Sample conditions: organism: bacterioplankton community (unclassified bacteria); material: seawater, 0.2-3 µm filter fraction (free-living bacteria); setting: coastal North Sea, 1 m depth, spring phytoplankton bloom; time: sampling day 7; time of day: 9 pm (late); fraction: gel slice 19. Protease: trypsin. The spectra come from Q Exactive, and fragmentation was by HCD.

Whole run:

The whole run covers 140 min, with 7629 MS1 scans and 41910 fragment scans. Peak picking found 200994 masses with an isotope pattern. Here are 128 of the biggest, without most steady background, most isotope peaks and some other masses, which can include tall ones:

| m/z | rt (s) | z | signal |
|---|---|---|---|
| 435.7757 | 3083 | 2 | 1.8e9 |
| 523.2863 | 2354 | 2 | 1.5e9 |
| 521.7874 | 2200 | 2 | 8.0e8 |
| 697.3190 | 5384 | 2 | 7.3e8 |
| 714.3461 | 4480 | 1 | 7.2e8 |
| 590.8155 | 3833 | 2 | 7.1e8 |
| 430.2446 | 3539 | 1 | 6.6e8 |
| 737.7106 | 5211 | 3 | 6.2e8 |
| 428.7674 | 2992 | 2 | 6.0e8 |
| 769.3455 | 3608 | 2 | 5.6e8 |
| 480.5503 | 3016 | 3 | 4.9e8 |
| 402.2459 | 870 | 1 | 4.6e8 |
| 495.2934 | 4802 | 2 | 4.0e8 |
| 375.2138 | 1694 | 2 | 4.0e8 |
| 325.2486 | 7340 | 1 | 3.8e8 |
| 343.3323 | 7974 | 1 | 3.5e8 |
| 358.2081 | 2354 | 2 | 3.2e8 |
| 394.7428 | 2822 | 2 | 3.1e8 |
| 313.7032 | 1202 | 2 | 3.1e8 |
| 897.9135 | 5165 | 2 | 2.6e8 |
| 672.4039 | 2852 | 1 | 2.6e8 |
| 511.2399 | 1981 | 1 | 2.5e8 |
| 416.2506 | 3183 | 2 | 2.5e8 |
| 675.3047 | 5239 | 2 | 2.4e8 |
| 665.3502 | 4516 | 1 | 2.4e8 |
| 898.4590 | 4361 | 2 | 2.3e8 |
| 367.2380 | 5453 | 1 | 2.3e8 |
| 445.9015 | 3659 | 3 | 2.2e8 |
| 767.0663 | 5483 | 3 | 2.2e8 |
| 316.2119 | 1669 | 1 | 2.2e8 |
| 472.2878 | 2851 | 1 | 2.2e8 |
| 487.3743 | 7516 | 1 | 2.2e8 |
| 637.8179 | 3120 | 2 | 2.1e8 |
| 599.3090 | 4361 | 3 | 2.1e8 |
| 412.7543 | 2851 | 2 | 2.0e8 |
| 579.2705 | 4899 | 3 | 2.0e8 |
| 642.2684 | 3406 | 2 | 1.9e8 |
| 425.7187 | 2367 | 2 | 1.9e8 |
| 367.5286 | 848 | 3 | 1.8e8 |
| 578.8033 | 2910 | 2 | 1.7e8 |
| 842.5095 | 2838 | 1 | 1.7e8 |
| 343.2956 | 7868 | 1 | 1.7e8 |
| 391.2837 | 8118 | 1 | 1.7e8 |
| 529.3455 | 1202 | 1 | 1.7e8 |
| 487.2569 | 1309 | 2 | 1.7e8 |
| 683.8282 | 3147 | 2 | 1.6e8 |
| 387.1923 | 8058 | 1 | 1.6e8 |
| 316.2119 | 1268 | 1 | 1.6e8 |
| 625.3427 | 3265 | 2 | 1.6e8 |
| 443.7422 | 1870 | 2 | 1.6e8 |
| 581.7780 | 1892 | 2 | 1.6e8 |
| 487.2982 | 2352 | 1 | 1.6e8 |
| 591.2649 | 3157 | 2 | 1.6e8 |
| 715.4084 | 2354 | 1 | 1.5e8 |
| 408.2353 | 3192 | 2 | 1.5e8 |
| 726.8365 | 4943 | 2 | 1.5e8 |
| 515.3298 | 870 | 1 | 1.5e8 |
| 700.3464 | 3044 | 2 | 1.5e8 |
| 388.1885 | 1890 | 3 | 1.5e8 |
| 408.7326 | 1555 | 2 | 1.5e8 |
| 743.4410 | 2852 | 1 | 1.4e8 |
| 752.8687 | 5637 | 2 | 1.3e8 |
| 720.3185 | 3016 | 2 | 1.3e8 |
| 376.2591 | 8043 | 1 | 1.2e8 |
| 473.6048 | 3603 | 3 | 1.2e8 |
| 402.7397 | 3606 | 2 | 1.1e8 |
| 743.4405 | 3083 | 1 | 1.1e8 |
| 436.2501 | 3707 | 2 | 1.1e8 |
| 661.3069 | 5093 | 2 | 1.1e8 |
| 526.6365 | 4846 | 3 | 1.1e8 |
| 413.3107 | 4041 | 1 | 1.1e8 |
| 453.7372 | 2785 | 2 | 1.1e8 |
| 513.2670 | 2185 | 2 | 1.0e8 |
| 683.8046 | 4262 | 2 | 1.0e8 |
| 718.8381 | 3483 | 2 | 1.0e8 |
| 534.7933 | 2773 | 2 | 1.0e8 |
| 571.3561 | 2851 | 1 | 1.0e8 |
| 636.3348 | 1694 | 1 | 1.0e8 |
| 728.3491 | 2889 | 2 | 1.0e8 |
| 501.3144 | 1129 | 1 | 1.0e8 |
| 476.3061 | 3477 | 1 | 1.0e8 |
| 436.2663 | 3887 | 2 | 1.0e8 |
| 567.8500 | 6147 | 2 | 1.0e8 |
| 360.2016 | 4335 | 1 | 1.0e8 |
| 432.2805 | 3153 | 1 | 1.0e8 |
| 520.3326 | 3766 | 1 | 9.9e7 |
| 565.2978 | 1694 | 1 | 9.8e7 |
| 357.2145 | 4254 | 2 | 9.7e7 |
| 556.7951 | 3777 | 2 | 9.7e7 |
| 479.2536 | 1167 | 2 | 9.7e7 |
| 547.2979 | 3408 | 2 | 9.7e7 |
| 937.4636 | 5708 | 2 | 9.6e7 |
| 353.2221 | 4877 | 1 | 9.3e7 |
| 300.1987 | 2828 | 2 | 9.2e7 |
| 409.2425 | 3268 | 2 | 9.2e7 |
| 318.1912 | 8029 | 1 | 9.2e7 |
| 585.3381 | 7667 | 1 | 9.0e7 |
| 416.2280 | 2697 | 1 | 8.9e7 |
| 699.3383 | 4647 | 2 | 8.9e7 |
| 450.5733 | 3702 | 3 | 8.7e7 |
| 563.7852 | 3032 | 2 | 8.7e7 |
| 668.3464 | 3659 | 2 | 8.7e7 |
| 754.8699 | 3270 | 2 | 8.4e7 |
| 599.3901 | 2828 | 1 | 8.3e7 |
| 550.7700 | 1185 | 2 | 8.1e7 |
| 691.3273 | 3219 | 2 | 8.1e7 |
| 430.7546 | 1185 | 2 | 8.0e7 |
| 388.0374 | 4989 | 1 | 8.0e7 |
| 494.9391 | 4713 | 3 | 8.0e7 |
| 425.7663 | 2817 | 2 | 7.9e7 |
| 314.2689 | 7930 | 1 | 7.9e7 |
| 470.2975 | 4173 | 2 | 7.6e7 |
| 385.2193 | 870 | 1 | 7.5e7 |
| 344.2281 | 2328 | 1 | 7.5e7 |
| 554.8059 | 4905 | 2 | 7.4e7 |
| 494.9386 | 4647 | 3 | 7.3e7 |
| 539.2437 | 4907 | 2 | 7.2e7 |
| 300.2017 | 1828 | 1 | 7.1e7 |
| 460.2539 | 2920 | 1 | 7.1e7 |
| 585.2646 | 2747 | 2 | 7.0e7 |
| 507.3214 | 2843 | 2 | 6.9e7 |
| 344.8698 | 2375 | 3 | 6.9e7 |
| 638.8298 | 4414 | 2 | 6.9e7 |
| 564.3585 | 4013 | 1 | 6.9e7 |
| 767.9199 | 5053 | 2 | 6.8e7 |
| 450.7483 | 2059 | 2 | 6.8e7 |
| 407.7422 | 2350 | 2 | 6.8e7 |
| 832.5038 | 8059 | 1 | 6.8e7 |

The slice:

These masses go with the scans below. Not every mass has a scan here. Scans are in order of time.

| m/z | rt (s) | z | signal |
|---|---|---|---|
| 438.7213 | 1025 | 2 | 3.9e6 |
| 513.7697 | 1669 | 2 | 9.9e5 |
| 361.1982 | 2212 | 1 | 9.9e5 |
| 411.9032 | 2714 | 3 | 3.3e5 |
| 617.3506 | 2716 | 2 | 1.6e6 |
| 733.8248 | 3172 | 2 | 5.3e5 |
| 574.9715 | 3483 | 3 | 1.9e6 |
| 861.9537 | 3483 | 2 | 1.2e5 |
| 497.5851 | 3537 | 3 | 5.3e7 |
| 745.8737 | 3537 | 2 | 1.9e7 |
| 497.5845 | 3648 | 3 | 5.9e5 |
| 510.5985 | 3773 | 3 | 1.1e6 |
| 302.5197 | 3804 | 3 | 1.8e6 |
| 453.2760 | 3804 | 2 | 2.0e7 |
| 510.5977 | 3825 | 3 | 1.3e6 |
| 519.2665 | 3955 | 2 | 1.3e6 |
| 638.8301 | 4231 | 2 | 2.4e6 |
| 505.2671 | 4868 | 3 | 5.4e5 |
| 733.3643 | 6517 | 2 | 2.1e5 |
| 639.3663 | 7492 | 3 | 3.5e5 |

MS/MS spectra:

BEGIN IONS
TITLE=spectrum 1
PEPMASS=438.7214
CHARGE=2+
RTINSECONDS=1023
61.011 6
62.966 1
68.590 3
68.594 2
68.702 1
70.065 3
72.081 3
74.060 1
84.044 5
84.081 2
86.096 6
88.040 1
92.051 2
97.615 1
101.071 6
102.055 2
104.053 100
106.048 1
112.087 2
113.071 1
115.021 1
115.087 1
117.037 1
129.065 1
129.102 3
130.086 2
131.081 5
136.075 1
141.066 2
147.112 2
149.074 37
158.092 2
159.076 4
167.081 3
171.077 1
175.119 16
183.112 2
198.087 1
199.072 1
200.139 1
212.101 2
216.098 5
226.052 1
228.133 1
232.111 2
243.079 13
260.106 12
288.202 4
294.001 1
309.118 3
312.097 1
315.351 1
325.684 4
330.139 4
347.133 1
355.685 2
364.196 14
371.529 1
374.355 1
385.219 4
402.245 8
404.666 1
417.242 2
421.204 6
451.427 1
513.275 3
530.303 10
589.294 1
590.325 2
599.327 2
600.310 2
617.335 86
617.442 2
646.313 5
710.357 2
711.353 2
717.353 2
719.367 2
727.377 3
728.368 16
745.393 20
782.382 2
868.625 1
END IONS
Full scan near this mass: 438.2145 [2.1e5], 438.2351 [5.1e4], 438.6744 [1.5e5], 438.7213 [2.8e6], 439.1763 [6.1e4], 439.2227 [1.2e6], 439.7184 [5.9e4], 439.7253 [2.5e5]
Best candidate: MQSQNIR, almost certain
Fragment matches: 175.119 y1, 288.202 y2, 402.245 y3, 530.303 y4, 617.335 y5, 745.393 y6, 260.106 b2, 158.092 y1-NH3, 385.219 y3-NH3, 513.275 y4-NH3, 599.327 y5-H2O, 600.310 y5-NH3, 727.377 y6-H2O, 728.368 y6-NH3, 364.196 y6-H2O(2+), 243.079 b2-NH3, 232.111 a2, 198.087 int. QS-H2O, 200.139 int. NI-CO, 216.098 int. QS, 228.133 int. NI, 330.139 int. SQN, 84.044 Q-NH3 immonium, 86.096 L/I immonium, 101.071 Q immonium, 104.053 M immonium, 112.087 R-NH3 immonium

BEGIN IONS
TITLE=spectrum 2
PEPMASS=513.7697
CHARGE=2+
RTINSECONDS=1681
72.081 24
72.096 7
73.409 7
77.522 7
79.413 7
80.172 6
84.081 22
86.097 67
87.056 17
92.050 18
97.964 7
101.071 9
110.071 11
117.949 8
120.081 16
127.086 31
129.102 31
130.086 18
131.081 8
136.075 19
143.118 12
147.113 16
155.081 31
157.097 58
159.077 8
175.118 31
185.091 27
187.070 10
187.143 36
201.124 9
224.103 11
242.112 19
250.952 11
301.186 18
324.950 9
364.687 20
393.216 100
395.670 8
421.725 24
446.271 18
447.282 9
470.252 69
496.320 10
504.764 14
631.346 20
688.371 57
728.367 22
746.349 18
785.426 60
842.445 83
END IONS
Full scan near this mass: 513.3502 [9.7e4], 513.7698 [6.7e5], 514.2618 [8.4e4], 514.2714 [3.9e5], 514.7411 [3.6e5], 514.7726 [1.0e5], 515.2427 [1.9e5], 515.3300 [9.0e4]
Best candidate: SPGPGGQSALR, almost certain
Fragment matches: 175.118 y1, 446.271 y4, 631.346 y6, 688.371 y7, 785.426 y8, 393.216 y8(2+), 842.445 y9, 421.725 y9(2+), 470.252 y10(2+), 185.091 b2, 242.112 b3, 224.103 b3-H2O, 157.097 a2, 504.764 precursor-H2O(2+), 127.086 int. PG-CO, 131.081 int. SA-CO, 155.081 int. PG, 159.077 int. SA, 86.097 L/I immonium, 101.071 Q immonium

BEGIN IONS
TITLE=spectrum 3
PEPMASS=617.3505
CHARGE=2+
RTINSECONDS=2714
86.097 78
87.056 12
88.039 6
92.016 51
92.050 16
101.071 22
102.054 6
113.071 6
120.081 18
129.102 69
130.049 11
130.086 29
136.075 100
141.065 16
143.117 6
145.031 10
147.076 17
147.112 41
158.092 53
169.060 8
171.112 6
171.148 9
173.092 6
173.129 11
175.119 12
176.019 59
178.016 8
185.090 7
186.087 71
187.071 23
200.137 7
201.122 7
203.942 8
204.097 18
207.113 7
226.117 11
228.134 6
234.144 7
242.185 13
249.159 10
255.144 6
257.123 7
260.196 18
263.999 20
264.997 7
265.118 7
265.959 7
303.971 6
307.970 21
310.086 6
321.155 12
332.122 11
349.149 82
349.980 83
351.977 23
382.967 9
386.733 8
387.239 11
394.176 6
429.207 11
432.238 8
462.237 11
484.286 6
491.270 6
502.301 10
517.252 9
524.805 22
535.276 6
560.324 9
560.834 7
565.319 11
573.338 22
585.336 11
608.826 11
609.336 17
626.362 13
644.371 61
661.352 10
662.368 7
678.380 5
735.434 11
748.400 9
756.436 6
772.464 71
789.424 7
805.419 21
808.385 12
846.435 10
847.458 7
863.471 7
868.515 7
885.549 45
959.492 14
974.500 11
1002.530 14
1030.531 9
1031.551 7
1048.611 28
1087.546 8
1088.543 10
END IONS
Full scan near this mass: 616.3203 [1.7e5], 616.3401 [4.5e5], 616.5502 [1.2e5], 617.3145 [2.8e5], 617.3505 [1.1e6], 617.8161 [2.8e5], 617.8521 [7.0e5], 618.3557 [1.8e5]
Best candidate: NAYLKAANQLK, almost certain
Fragment matches: 147.112 y1, 260.196 y2, 502.301 y4, 573.338 y5, 644.371 y6, 772.464 y7, 386.733 y7(2+), 885.549 y8, 1048.611 y9, 524.805 y9(2+), 560.324 y10(2+), 186.087 b2, 349.149 b3, 462.237 b4, 846.435 b8, 974.500 b9, 129.102 y1-H2O, 130.086 y1-NH3, 242.185 y2-H2O, 484.286 y4-H2O, 868.515 y8-NH3, 169.060 b2-NH3, 332.122 b3-NH3, 87.056 a1, 158.092 a2, 321.155 a3, 200.137 int. KA, 257.123 int. AAN, 86.097 L/I immonium, 101.071 Q immonium, 136.075 Y immonium

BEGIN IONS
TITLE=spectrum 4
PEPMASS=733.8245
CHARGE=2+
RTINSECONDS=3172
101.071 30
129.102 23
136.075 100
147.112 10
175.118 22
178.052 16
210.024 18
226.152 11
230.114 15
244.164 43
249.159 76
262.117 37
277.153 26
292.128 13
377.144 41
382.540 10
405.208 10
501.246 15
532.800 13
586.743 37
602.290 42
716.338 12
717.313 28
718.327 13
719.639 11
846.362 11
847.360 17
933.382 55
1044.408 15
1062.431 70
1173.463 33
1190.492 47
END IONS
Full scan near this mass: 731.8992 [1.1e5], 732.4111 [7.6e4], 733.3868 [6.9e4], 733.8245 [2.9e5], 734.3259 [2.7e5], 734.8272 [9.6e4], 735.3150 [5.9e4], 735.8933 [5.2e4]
Best candidate: LYQESEDTYYR, almost certain
Fragment matches: 175.118 y1, 501.246 y3, 602.290 y4, 717.313 y5, 846.362 y6, 933.382 y7, 1062.431 y8, 1190.492 y9, 277.153 b2, 405.208 b3, 1044.408 y8-H2O, 1173.463 y9-NH3, 586.743 y9-H2O(2+), 249.159 a2, 292.128 int. YQ, 101.071 Q immonium, 136.075 Y immonium

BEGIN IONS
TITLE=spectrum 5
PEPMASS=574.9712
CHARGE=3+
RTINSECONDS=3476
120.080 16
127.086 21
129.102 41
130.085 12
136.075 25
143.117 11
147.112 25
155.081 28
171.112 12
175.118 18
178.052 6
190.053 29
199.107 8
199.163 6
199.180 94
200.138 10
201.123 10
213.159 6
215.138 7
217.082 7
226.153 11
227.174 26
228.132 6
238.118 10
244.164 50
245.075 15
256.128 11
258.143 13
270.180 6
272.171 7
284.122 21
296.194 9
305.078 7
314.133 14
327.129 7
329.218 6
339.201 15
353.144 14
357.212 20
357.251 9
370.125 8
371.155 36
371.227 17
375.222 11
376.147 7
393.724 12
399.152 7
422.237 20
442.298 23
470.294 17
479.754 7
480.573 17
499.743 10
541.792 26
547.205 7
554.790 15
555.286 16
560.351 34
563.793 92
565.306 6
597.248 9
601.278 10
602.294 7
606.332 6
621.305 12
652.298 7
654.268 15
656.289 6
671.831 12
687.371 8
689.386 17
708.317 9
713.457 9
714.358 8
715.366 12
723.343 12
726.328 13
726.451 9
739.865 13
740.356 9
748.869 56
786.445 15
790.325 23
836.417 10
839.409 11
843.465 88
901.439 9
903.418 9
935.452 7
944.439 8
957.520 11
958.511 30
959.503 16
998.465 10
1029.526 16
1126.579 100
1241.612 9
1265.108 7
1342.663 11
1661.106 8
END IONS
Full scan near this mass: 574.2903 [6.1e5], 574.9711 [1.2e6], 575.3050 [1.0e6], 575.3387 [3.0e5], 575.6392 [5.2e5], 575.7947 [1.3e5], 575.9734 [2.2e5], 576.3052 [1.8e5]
Best candidate: LLGPTDPADGPEGSIRK, almost certain
Fragment matches: 147.112 y1, 560.351 y5, 689.386 y6, 786.445 y7, 393.724 y7(2+), 843.465 y8, 422.237 y8(2+), 479.754 y9(2+), 1029.526 y10, 1126.579 y11, 563.793 y11(2+), 1241.612 y12, 621.305 y12(2+), 1342.663 y13, 671.831 y13(2+), 480.573 y14(3+), 748.869 y15(2+), 227.174 b2, 129.102 y1-H2O, 130.085 y1-NH3, 200.138 y3-NH3(2+), 554.790 y11-H2O(2+), 555.286 y11-NH3(2+), 739.865 y15-H2O(2+), 740.356 y15-NH3(2+), 199.180 a2, 127.086 int. GP-CO, 143.117 int. LG-CO, 155.081 int. GP, 171.112 int. LG, 199.107 int. PT, 201.123 int. SI, 217.082 int. TD, 238.118 int. GPT-H2O, 256.128 int. GPT, 258.143 int. GSI, 284.122 int. DPA, 314.133 int. PTD, 371.155 int. GPTD, 399.152 int. DPAD, 597.248 int. PTDPAD

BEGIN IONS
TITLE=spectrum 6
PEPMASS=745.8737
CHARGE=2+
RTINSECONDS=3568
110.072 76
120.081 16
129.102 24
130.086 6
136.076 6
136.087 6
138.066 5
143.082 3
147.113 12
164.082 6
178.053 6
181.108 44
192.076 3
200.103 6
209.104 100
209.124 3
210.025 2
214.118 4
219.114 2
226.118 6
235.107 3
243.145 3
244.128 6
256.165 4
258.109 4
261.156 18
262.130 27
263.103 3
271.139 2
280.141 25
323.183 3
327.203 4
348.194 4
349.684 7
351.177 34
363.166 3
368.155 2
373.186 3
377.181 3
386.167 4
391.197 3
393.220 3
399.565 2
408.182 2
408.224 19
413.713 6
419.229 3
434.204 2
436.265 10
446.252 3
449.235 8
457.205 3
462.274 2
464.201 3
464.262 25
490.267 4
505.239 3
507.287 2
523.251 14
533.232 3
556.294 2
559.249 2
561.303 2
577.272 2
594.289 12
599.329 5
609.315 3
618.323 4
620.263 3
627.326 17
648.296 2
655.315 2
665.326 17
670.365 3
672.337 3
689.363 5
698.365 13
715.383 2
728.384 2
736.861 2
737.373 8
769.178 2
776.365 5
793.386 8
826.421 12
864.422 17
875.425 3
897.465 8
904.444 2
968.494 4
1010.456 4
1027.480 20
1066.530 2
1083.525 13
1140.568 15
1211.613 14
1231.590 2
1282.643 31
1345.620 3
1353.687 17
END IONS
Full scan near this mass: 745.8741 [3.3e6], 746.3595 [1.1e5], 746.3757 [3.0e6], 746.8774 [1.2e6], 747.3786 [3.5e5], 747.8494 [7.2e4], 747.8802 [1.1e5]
Best candidate: HAAALYAQAADFNK, almost certain
Fragment matches: 147.113 y1, 261.156 y2, 408.224 y3, 523.251 y4, 594.289 y5, 665.326 y6, 793.386 y7, 864.422 y8, 1027.480 y9, 1140.568 y10, 1211.613 y11, 1282.643 y12, 1353.687 y13, 209.104 b2, 280.141 b3, 351.177 b4, 464.262 b5, 627.326 b6, 698.365 b7, 349.684 b7(2+), 826.421 b8, 413.713 b8(2+), 897.465 b9, 449.235 b9(2+), 968.494 b10, 1083.525 b11, 129.102 y1-H2O, 130.086 y1-NH3, 243.145 y2-H2O, 244.128 y2-NH3, 391.197 y3-NH3, 505.239 y4-H2O, 648.296 y6-NH3, 776.365 y7-NH3, 1010.456 y9-NH3, 262.130 b3-H2O, 446.252 b5-H2O, 609.315 b6-H2O, 181.108 a2, 323.183 a4, 436.265 a5, 599.329 a6, 670.365 a7, 736.861 precursor-H2O(2+), 143.082 int. AA, 200.103 int. AQ, 214.118 int. AAA, 235.107 int. YA, 256.165 int. AAL, 258.109 int. AAD, 263.103 int. DF, 271.139 int. AQA, 327.203 int. AAAL, 348.194 int. ALY, 363.166 int. YAQ, 386.167 int. QAAD, 419.229 int. AALY, 434.204 int. YAQA, 110.072 H immonium, 120.081 F immonium, 136.076 Y immonium

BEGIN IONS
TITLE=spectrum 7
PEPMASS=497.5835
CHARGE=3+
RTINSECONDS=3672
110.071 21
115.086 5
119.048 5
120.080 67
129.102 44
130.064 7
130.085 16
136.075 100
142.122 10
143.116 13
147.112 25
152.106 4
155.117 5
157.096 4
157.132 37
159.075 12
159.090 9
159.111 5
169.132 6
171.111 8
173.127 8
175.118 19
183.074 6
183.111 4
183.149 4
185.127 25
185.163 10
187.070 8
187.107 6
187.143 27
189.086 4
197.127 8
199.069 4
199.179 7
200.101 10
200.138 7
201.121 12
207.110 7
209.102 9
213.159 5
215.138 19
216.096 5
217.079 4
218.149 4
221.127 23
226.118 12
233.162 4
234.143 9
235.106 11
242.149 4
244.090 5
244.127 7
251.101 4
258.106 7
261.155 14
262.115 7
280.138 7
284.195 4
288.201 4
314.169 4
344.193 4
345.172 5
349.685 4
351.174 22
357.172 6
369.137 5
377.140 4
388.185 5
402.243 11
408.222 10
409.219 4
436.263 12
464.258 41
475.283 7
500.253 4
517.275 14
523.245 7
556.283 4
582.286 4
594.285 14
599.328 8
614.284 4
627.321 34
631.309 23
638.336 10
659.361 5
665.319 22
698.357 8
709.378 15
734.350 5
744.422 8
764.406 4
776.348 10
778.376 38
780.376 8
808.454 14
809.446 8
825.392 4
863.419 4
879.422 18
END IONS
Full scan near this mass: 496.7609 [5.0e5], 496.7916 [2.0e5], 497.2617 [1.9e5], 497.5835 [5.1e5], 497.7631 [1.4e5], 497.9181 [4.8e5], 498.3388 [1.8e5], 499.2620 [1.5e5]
Same neutral mass as scan 6, in a different charge state, but 2 min later. Recurring here: scan 6's b7, b7(2+), y1, y2, y3, y4, y5 and y6.
Best candidate: HAAALYAQAADFNK, almost certain
Fragment matches: 147.112 y1, 261.155 y2, 408.222 y3, 523.245 y4, 594.285 y5, 665.319 y6, 209.102 b2, 280.138 b3, 351.174 b4, 464.258 b5, 627.321 b6, 314.169 b6(2+), 698.357 b7, 349.685 b7(2+), 129.102 y1-H2O, 130.085 y1-NH3, 244.127 y2-NH3, 776.348 y7-NH3, 388.185 y7-H2O(2+), 436.263 a5, 599.328 a6, 258.106 int. AAD, 377.140 int. DFN, 110.071 H immonium, 120.080 F immonium, 136.075 Y immonium

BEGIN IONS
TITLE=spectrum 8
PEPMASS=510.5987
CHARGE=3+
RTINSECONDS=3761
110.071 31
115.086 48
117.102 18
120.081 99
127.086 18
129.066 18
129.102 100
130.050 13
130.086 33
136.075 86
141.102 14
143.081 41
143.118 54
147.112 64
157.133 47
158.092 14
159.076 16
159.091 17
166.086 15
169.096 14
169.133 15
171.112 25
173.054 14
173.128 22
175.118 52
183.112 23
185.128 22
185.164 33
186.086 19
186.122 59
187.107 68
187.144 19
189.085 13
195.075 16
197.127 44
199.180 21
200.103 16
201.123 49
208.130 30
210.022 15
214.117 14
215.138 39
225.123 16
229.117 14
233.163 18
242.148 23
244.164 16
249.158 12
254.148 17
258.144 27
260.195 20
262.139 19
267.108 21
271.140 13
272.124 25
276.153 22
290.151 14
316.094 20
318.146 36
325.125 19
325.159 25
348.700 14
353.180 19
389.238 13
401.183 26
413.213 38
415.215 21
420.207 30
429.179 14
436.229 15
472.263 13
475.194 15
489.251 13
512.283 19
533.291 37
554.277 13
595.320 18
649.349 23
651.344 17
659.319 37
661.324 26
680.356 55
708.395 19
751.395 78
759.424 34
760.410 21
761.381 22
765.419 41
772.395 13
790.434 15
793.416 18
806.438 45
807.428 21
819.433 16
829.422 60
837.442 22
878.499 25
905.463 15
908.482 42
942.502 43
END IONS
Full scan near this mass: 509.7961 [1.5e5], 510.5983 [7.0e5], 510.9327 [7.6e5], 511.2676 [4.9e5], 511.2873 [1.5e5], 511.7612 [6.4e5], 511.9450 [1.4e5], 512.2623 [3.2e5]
Best candidate: AAQM[+15.9949]GILGLM[+15.9949]VHEK, almost certain
Fragment matches: 147.112 y1, 276.153 y2, 413.213 y3, 512.283 y4, 659.319 y5, 772.395 y6, 829.422 y7, 415.215 y7(2+), 942.502 y8, 143.081 b2, 271.140 b3, 475.194 b5, 129.102 y1-H2O, 130.086 y1-NH3, 258.144 y2-H2O, 595.320 y5-CH4SO, 765.419 y7-CH4SO, 115.086 a2, 110.071 H immonium

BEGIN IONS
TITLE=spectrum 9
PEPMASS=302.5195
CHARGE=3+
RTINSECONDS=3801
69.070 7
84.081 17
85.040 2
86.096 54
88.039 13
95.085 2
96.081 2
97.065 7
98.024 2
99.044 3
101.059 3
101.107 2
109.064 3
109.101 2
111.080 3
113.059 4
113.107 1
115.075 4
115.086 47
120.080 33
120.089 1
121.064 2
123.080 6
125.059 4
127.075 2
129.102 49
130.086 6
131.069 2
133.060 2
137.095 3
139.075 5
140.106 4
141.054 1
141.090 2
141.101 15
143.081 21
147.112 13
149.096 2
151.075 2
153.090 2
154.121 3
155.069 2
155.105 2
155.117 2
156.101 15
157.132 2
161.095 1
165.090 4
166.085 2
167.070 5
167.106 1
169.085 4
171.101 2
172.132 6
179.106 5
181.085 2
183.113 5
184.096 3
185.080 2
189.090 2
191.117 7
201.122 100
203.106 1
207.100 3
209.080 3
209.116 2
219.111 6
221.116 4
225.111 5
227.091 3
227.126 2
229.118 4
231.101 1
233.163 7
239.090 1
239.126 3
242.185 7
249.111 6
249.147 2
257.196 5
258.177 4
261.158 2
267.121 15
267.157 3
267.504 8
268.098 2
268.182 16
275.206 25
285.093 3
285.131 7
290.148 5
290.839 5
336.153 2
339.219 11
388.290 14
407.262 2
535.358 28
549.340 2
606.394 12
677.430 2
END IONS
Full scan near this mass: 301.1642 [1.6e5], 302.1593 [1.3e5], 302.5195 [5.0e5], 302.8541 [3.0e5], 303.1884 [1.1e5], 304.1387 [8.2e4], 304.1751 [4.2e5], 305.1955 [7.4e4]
Best candidate: DIAAFIKK, almost certain
Fragment matches: 147.112 y1, 275.206 y2, 388.290 y3, 535.358 y4, 268.182 y4(2+), 606.394 y5, 677.430 y6, 339.219 y6(2+), 229.118 b2, 129.102 y1-H2O, 130.086 y1-NH3, 257.196 y2-H2O, 258.177 y2-NH3, 88.039 a1, 201.122 a2, 115.086 int. AA-CO, 143.081 int. AA, 191.117 int. AF-CO, 219.111 int. AF, 233.163 int. FI-CO, 242.185 int. IK, 261.158 int. FI, 290.148 int. AAF, 84.081 K-NH3 immonium, 86.096 L/I immonium, 101.107 K immonium, 120.080 F immonium

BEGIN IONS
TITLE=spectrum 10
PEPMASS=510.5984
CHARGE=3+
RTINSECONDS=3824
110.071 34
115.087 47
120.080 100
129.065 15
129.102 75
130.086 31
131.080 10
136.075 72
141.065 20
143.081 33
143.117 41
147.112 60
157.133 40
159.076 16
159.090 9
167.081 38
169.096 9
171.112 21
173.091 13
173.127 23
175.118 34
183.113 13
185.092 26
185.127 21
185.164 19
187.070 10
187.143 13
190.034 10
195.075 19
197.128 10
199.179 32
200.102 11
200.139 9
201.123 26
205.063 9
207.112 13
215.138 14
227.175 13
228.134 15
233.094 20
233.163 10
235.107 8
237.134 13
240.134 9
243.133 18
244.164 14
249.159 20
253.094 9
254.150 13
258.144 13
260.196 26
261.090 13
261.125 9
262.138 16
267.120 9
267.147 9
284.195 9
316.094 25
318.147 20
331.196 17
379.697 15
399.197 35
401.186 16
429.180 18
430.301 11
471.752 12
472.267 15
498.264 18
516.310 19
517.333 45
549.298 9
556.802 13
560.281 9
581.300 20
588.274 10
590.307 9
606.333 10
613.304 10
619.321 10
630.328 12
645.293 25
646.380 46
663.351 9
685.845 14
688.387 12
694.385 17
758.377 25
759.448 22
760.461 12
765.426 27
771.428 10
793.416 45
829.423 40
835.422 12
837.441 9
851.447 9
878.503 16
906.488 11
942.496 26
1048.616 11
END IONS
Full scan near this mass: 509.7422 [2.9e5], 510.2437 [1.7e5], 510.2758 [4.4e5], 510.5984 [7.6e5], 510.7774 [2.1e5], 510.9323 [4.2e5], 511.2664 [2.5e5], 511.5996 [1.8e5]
The same precursor as scan 8. The peaks in common include scan 8's b2, y1, y7 and y8.
Best candidate: AAQM[+15.9949]GILGLM[+15.9949]VHEK, almost certain
Fragment matches: 147.112 y1, 207.112 y3(2+), 829.423 y7, 942.496 y8, 471.752 y8(2+), 556.802 y10(2+), 630.328 y11(2+), 143.081 b2, 588.274 b6, 758.377 b8, 129.102 y1-H2O, 130.086 y1-NH3, 258.144 y2-H2O, 878.503 y8-CH4SO, 685.845 y12-NH3(2+), 694.385 b8-CH4SO, 115.087 a2, 560.281 a6, 110.071 H immonium

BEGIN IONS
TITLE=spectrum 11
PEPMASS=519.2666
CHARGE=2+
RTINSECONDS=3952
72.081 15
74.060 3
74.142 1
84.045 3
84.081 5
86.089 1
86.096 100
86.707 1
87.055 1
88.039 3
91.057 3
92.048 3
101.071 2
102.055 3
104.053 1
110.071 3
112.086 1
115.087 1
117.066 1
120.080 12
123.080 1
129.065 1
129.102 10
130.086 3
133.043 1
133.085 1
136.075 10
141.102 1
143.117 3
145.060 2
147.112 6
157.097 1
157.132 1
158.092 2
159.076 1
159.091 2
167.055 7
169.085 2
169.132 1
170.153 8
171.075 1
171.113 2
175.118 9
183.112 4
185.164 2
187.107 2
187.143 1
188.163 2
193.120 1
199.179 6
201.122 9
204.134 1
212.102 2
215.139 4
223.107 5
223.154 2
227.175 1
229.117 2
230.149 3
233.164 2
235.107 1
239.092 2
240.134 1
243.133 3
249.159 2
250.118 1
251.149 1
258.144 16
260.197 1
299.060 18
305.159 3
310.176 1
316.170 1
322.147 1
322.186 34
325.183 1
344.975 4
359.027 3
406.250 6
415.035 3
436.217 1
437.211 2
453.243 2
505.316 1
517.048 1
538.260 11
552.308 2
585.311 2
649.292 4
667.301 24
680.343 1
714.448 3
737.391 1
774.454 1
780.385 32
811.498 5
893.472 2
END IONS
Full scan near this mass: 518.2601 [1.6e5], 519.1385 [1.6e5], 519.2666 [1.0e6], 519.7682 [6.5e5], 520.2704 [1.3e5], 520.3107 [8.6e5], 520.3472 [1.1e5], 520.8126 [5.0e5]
Best candidate: SGIIETN[+0.9840]FR, almost certain
Fragment matches: 175.118 y1, 322.186 y2, 437.211 y3, 538.260 y4, 667.301 y5, 780.385 y6, 893.472 y7, 145.060 b2, 258.144 b3, 158.092 y1-NH3, 305.159 y2-NH3, 649.292 y5-H2O, 240.134 b3-H2O, 117.066 a2, 230.149 a3, 143.117 int. GI-CO, 171.113 int. GI, 199.179 int. II-CO, 215.139 int. IE-CO, 227.175 int. II, 243.133 int. IE, 74.060 T immonium, 84.045 E-H2O immonium, 86.096 L/I immonium, 102.055 E immonium, 112.086 R-NH3 immonium, 120.080 F immonium

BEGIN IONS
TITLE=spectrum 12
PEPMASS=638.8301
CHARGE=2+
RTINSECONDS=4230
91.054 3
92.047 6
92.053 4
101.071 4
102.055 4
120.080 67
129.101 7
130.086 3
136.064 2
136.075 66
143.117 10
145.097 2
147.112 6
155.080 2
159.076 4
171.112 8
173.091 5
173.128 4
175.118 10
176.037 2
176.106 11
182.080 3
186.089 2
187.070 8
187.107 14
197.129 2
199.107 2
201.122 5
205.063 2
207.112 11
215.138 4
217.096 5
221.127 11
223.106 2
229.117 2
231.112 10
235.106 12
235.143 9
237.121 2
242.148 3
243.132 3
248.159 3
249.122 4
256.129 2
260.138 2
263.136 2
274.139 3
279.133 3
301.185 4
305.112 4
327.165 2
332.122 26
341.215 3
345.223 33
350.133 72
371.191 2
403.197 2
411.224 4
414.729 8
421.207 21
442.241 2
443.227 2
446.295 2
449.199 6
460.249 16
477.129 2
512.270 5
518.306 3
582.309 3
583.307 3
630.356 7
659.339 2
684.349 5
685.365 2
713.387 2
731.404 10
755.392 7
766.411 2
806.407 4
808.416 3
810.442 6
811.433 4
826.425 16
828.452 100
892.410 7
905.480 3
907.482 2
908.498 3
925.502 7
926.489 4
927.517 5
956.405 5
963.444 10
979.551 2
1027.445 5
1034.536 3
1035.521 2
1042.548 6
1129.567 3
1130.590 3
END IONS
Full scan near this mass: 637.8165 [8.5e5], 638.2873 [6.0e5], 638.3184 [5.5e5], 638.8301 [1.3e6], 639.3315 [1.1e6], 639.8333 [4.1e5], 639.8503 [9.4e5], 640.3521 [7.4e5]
Best candidate: FSDVPTGIDGIR, almost certain
Fragment matches: 175.118 y1, 345.223 y3, 460.249 y4, 630.356 y6, 731.404 y7, 828.452 y8, 414.729 y8(2+), 927.517 y9, 1042.548 y10, 1129.567 y11, 235.106 b2, 350.133 b3, 449.199 b4, 442.241 y4-H2O, 443.227 y4-NH3, 713.387 y7-H2O, 810.442 y8-H2O, 811.433 y8-NH3, 217.096 b2-H2O, 332.122 b3-H2O, 207.112 a2, 421.207 a4, 143.117 int. GI-CO, 159.076 int. TG, 171.112 int. GI, 197.129 int. VP, 199.107 int. PT, 201.122 int. ID-CO, 229.117 int. ID, 256.129 int. PTG, 120.080 F immonium
Further peaks fit a co-eluting peptide: DAYVAATATYTK [z=2] - 147.112 y1, 187.070 b2, 248.159 y2, 411.224 y3, 512.270 y4, 583.307 y5, 684.349 y6, 755.392 y7, 826.425 y8

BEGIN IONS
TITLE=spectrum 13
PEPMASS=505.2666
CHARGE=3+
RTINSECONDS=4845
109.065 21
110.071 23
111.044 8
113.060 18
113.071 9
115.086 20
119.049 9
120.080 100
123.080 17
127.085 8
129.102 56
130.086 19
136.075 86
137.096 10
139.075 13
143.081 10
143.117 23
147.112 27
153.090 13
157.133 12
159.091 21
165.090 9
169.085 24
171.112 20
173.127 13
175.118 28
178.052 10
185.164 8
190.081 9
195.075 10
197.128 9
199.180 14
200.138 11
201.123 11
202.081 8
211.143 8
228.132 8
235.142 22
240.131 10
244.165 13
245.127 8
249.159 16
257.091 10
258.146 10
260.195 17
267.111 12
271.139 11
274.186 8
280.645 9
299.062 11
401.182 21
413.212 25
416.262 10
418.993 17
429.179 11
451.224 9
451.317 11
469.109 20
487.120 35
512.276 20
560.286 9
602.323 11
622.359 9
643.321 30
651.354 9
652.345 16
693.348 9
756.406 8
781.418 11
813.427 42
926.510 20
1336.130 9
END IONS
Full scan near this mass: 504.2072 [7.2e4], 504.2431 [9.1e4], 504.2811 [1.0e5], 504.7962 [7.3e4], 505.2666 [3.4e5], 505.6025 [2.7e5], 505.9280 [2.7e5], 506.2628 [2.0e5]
Compared with scan 10, this peptide measures about 16.00 Da lighter. The peaks in common include scan 10's b2 and y1. Shifted by that mass: scan 10's y7 to 813.427, y8 to 926.510.
Best candidate: AAQM[+15.9949]GILGLMVHEK, almost certain
Fragment matches: 147.112 y1, 413.212 y3, 512.276 y4, 643.321 y5, 756.406 y6, 813.427 y7, 926.510 y8, 143.081 b2, 271.139 b3, 129.102 y1-H2O, 130.086 y1-NH3, 258.146 y2-H2O, 115.086 a2, 110.071 H immonium

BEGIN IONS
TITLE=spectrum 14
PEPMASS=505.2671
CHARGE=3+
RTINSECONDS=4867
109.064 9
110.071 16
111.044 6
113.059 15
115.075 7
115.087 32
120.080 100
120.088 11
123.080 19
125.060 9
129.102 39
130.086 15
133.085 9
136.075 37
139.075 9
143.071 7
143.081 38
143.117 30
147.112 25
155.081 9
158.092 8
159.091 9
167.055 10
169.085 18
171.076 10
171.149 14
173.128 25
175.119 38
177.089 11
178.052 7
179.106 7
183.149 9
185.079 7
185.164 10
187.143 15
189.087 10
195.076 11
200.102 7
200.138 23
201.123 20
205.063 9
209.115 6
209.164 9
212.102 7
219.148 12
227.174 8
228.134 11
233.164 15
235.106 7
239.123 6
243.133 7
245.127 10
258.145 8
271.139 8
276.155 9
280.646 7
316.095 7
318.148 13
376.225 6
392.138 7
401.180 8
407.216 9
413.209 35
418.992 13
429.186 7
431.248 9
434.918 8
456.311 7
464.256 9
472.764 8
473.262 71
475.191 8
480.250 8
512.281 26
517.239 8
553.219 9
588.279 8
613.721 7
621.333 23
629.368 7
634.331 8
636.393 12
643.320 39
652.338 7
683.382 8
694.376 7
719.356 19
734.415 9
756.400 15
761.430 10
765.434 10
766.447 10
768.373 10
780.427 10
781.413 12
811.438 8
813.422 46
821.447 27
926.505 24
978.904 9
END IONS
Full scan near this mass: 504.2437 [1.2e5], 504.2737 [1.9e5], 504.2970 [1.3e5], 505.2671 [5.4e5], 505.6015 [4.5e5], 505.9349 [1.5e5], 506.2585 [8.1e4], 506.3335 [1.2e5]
The same precursor as scan 13 and at about the same time. The peaks in common include that scan's b3, y1, y3, y4, y5, y6, y7 and y8.
Best candidate: AAQM[+15.9949]GILGLMVHEK, almost certain
Fragment matches: 147.112 y1, 276.155 y2, 413.209 y3, 512.281 y4, 643.320 y5, 756.400 y6, 813.422 y7, 407.216 y7(2+), 926.505 y8, 143.081 b2, 271.139 b3, 475.191 b5, 588.279 b6, 129.102 y1-H2O, 130.086 y1-NH3, 258.145 y2-H2O, 115.087 a2, 318.148 int. M[+15.9949]GI, 110.071 H immonium

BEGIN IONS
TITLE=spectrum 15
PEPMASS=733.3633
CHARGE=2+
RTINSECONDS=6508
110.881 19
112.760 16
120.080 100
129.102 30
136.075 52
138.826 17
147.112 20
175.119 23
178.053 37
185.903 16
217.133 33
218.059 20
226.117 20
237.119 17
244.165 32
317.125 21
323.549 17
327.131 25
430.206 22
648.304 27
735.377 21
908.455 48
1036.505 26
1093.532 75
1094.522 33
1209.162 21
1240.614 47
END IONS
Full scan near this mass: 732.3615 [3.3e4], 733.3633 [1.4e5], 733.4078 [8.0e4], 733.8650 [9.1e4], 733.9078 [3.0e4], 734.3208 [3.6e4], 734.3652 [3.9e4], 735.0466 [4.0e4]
Best candidate: AGPFGQLFRPDNF, more likely than not; else AGPFGQIFRPDNF, less likely
Mass alone cannot separate the I and L versions.
Fragment matches, assuming the first: 648.304 y5, 908.455 y7, 1036.505 y8, 1093.532 y9, 1240.614 y10, 226.117 b3, 430.206 b5, 120.080 F immonium

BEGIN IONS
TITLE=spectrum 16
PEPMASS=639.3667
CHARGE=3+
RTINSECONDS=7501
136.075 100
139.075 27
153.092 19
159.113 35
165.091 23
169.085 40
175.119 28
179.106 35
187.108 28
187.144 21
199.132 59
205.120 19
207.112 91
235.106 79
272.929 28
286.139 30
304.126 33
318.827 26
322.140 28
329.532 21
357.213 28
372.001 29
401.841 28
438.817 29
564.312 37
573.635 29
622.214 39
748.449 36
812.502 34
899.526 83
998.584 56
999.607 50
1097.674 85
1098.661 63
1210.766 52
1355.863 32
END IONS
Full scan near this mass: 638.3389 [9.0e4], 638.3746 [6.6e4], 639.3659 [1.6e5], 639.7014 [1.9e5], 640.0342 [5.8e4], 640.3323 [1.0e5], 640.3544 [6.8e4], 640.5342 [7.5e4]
Best candidate: YASVGDIIVVSVKEAIPR, almost certain
Fragment matches: 175.119 y1, 357.213 y6(2+), 812.502 y7, 899.526 y8, 998.584 y9, 1097.674 y10, 1210.766 y11, 748.449 y14(2+), 235.106 b2, 322.140 b3, 304.126 b3-H2O, 207.112 a2, 159.113 int. SV-CO, 187.108 int. SV, 286.139 int. GDI, 136.075 Y immonium

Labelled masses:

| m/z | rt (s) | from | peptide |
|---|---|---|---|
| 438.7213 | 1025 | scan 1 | MQSQNIR |
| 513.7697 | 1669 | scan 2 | SPGPGGQSALR |
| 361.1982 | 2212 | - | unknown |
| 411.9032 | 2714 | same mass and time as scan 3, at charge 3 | NAYLKAANQLK |
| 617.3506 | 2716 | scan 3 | NAYLKAANQLK |
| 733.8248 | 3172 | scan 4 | LYQESEDTYYR |
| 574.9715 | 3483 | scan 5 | LLGPTDPADGPEGSIRK |
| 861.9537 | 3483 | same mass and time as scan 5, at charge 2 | LLGPTDPADGPEGSIRK |
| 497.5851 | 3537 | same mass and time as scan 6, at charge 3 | HAAALYAQAADFNK |
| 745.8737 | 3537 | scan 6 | HAAALYAQAADFNK |
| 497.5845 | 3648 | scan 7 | HAAALYAQAADFNK |
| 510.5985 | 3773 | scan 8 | AAQM[+15.9949]GILGLM[+15.9949]VHEK |
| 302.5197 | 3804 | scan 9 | DIAAFIKK |
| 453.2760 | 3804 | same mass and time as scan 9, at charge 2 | DIAAFIKK |
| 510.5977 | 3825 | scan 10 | AAQM[+15.9949]GILGLM[+15.9949]VHEK |
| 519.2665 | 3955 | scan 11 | SGIIETN[+0.9840]FR |
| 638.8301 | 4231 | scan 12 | FSDVPTGIDGIR |
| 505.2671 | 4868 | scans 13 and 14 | AAQM[+15.9949]GILGLMVHEK |
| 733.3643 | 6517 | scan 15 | AGPFGQLFRPDNF (I or L uncertain) |
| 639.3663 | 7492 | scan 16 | YASVGDIIVVSVKEAIPR |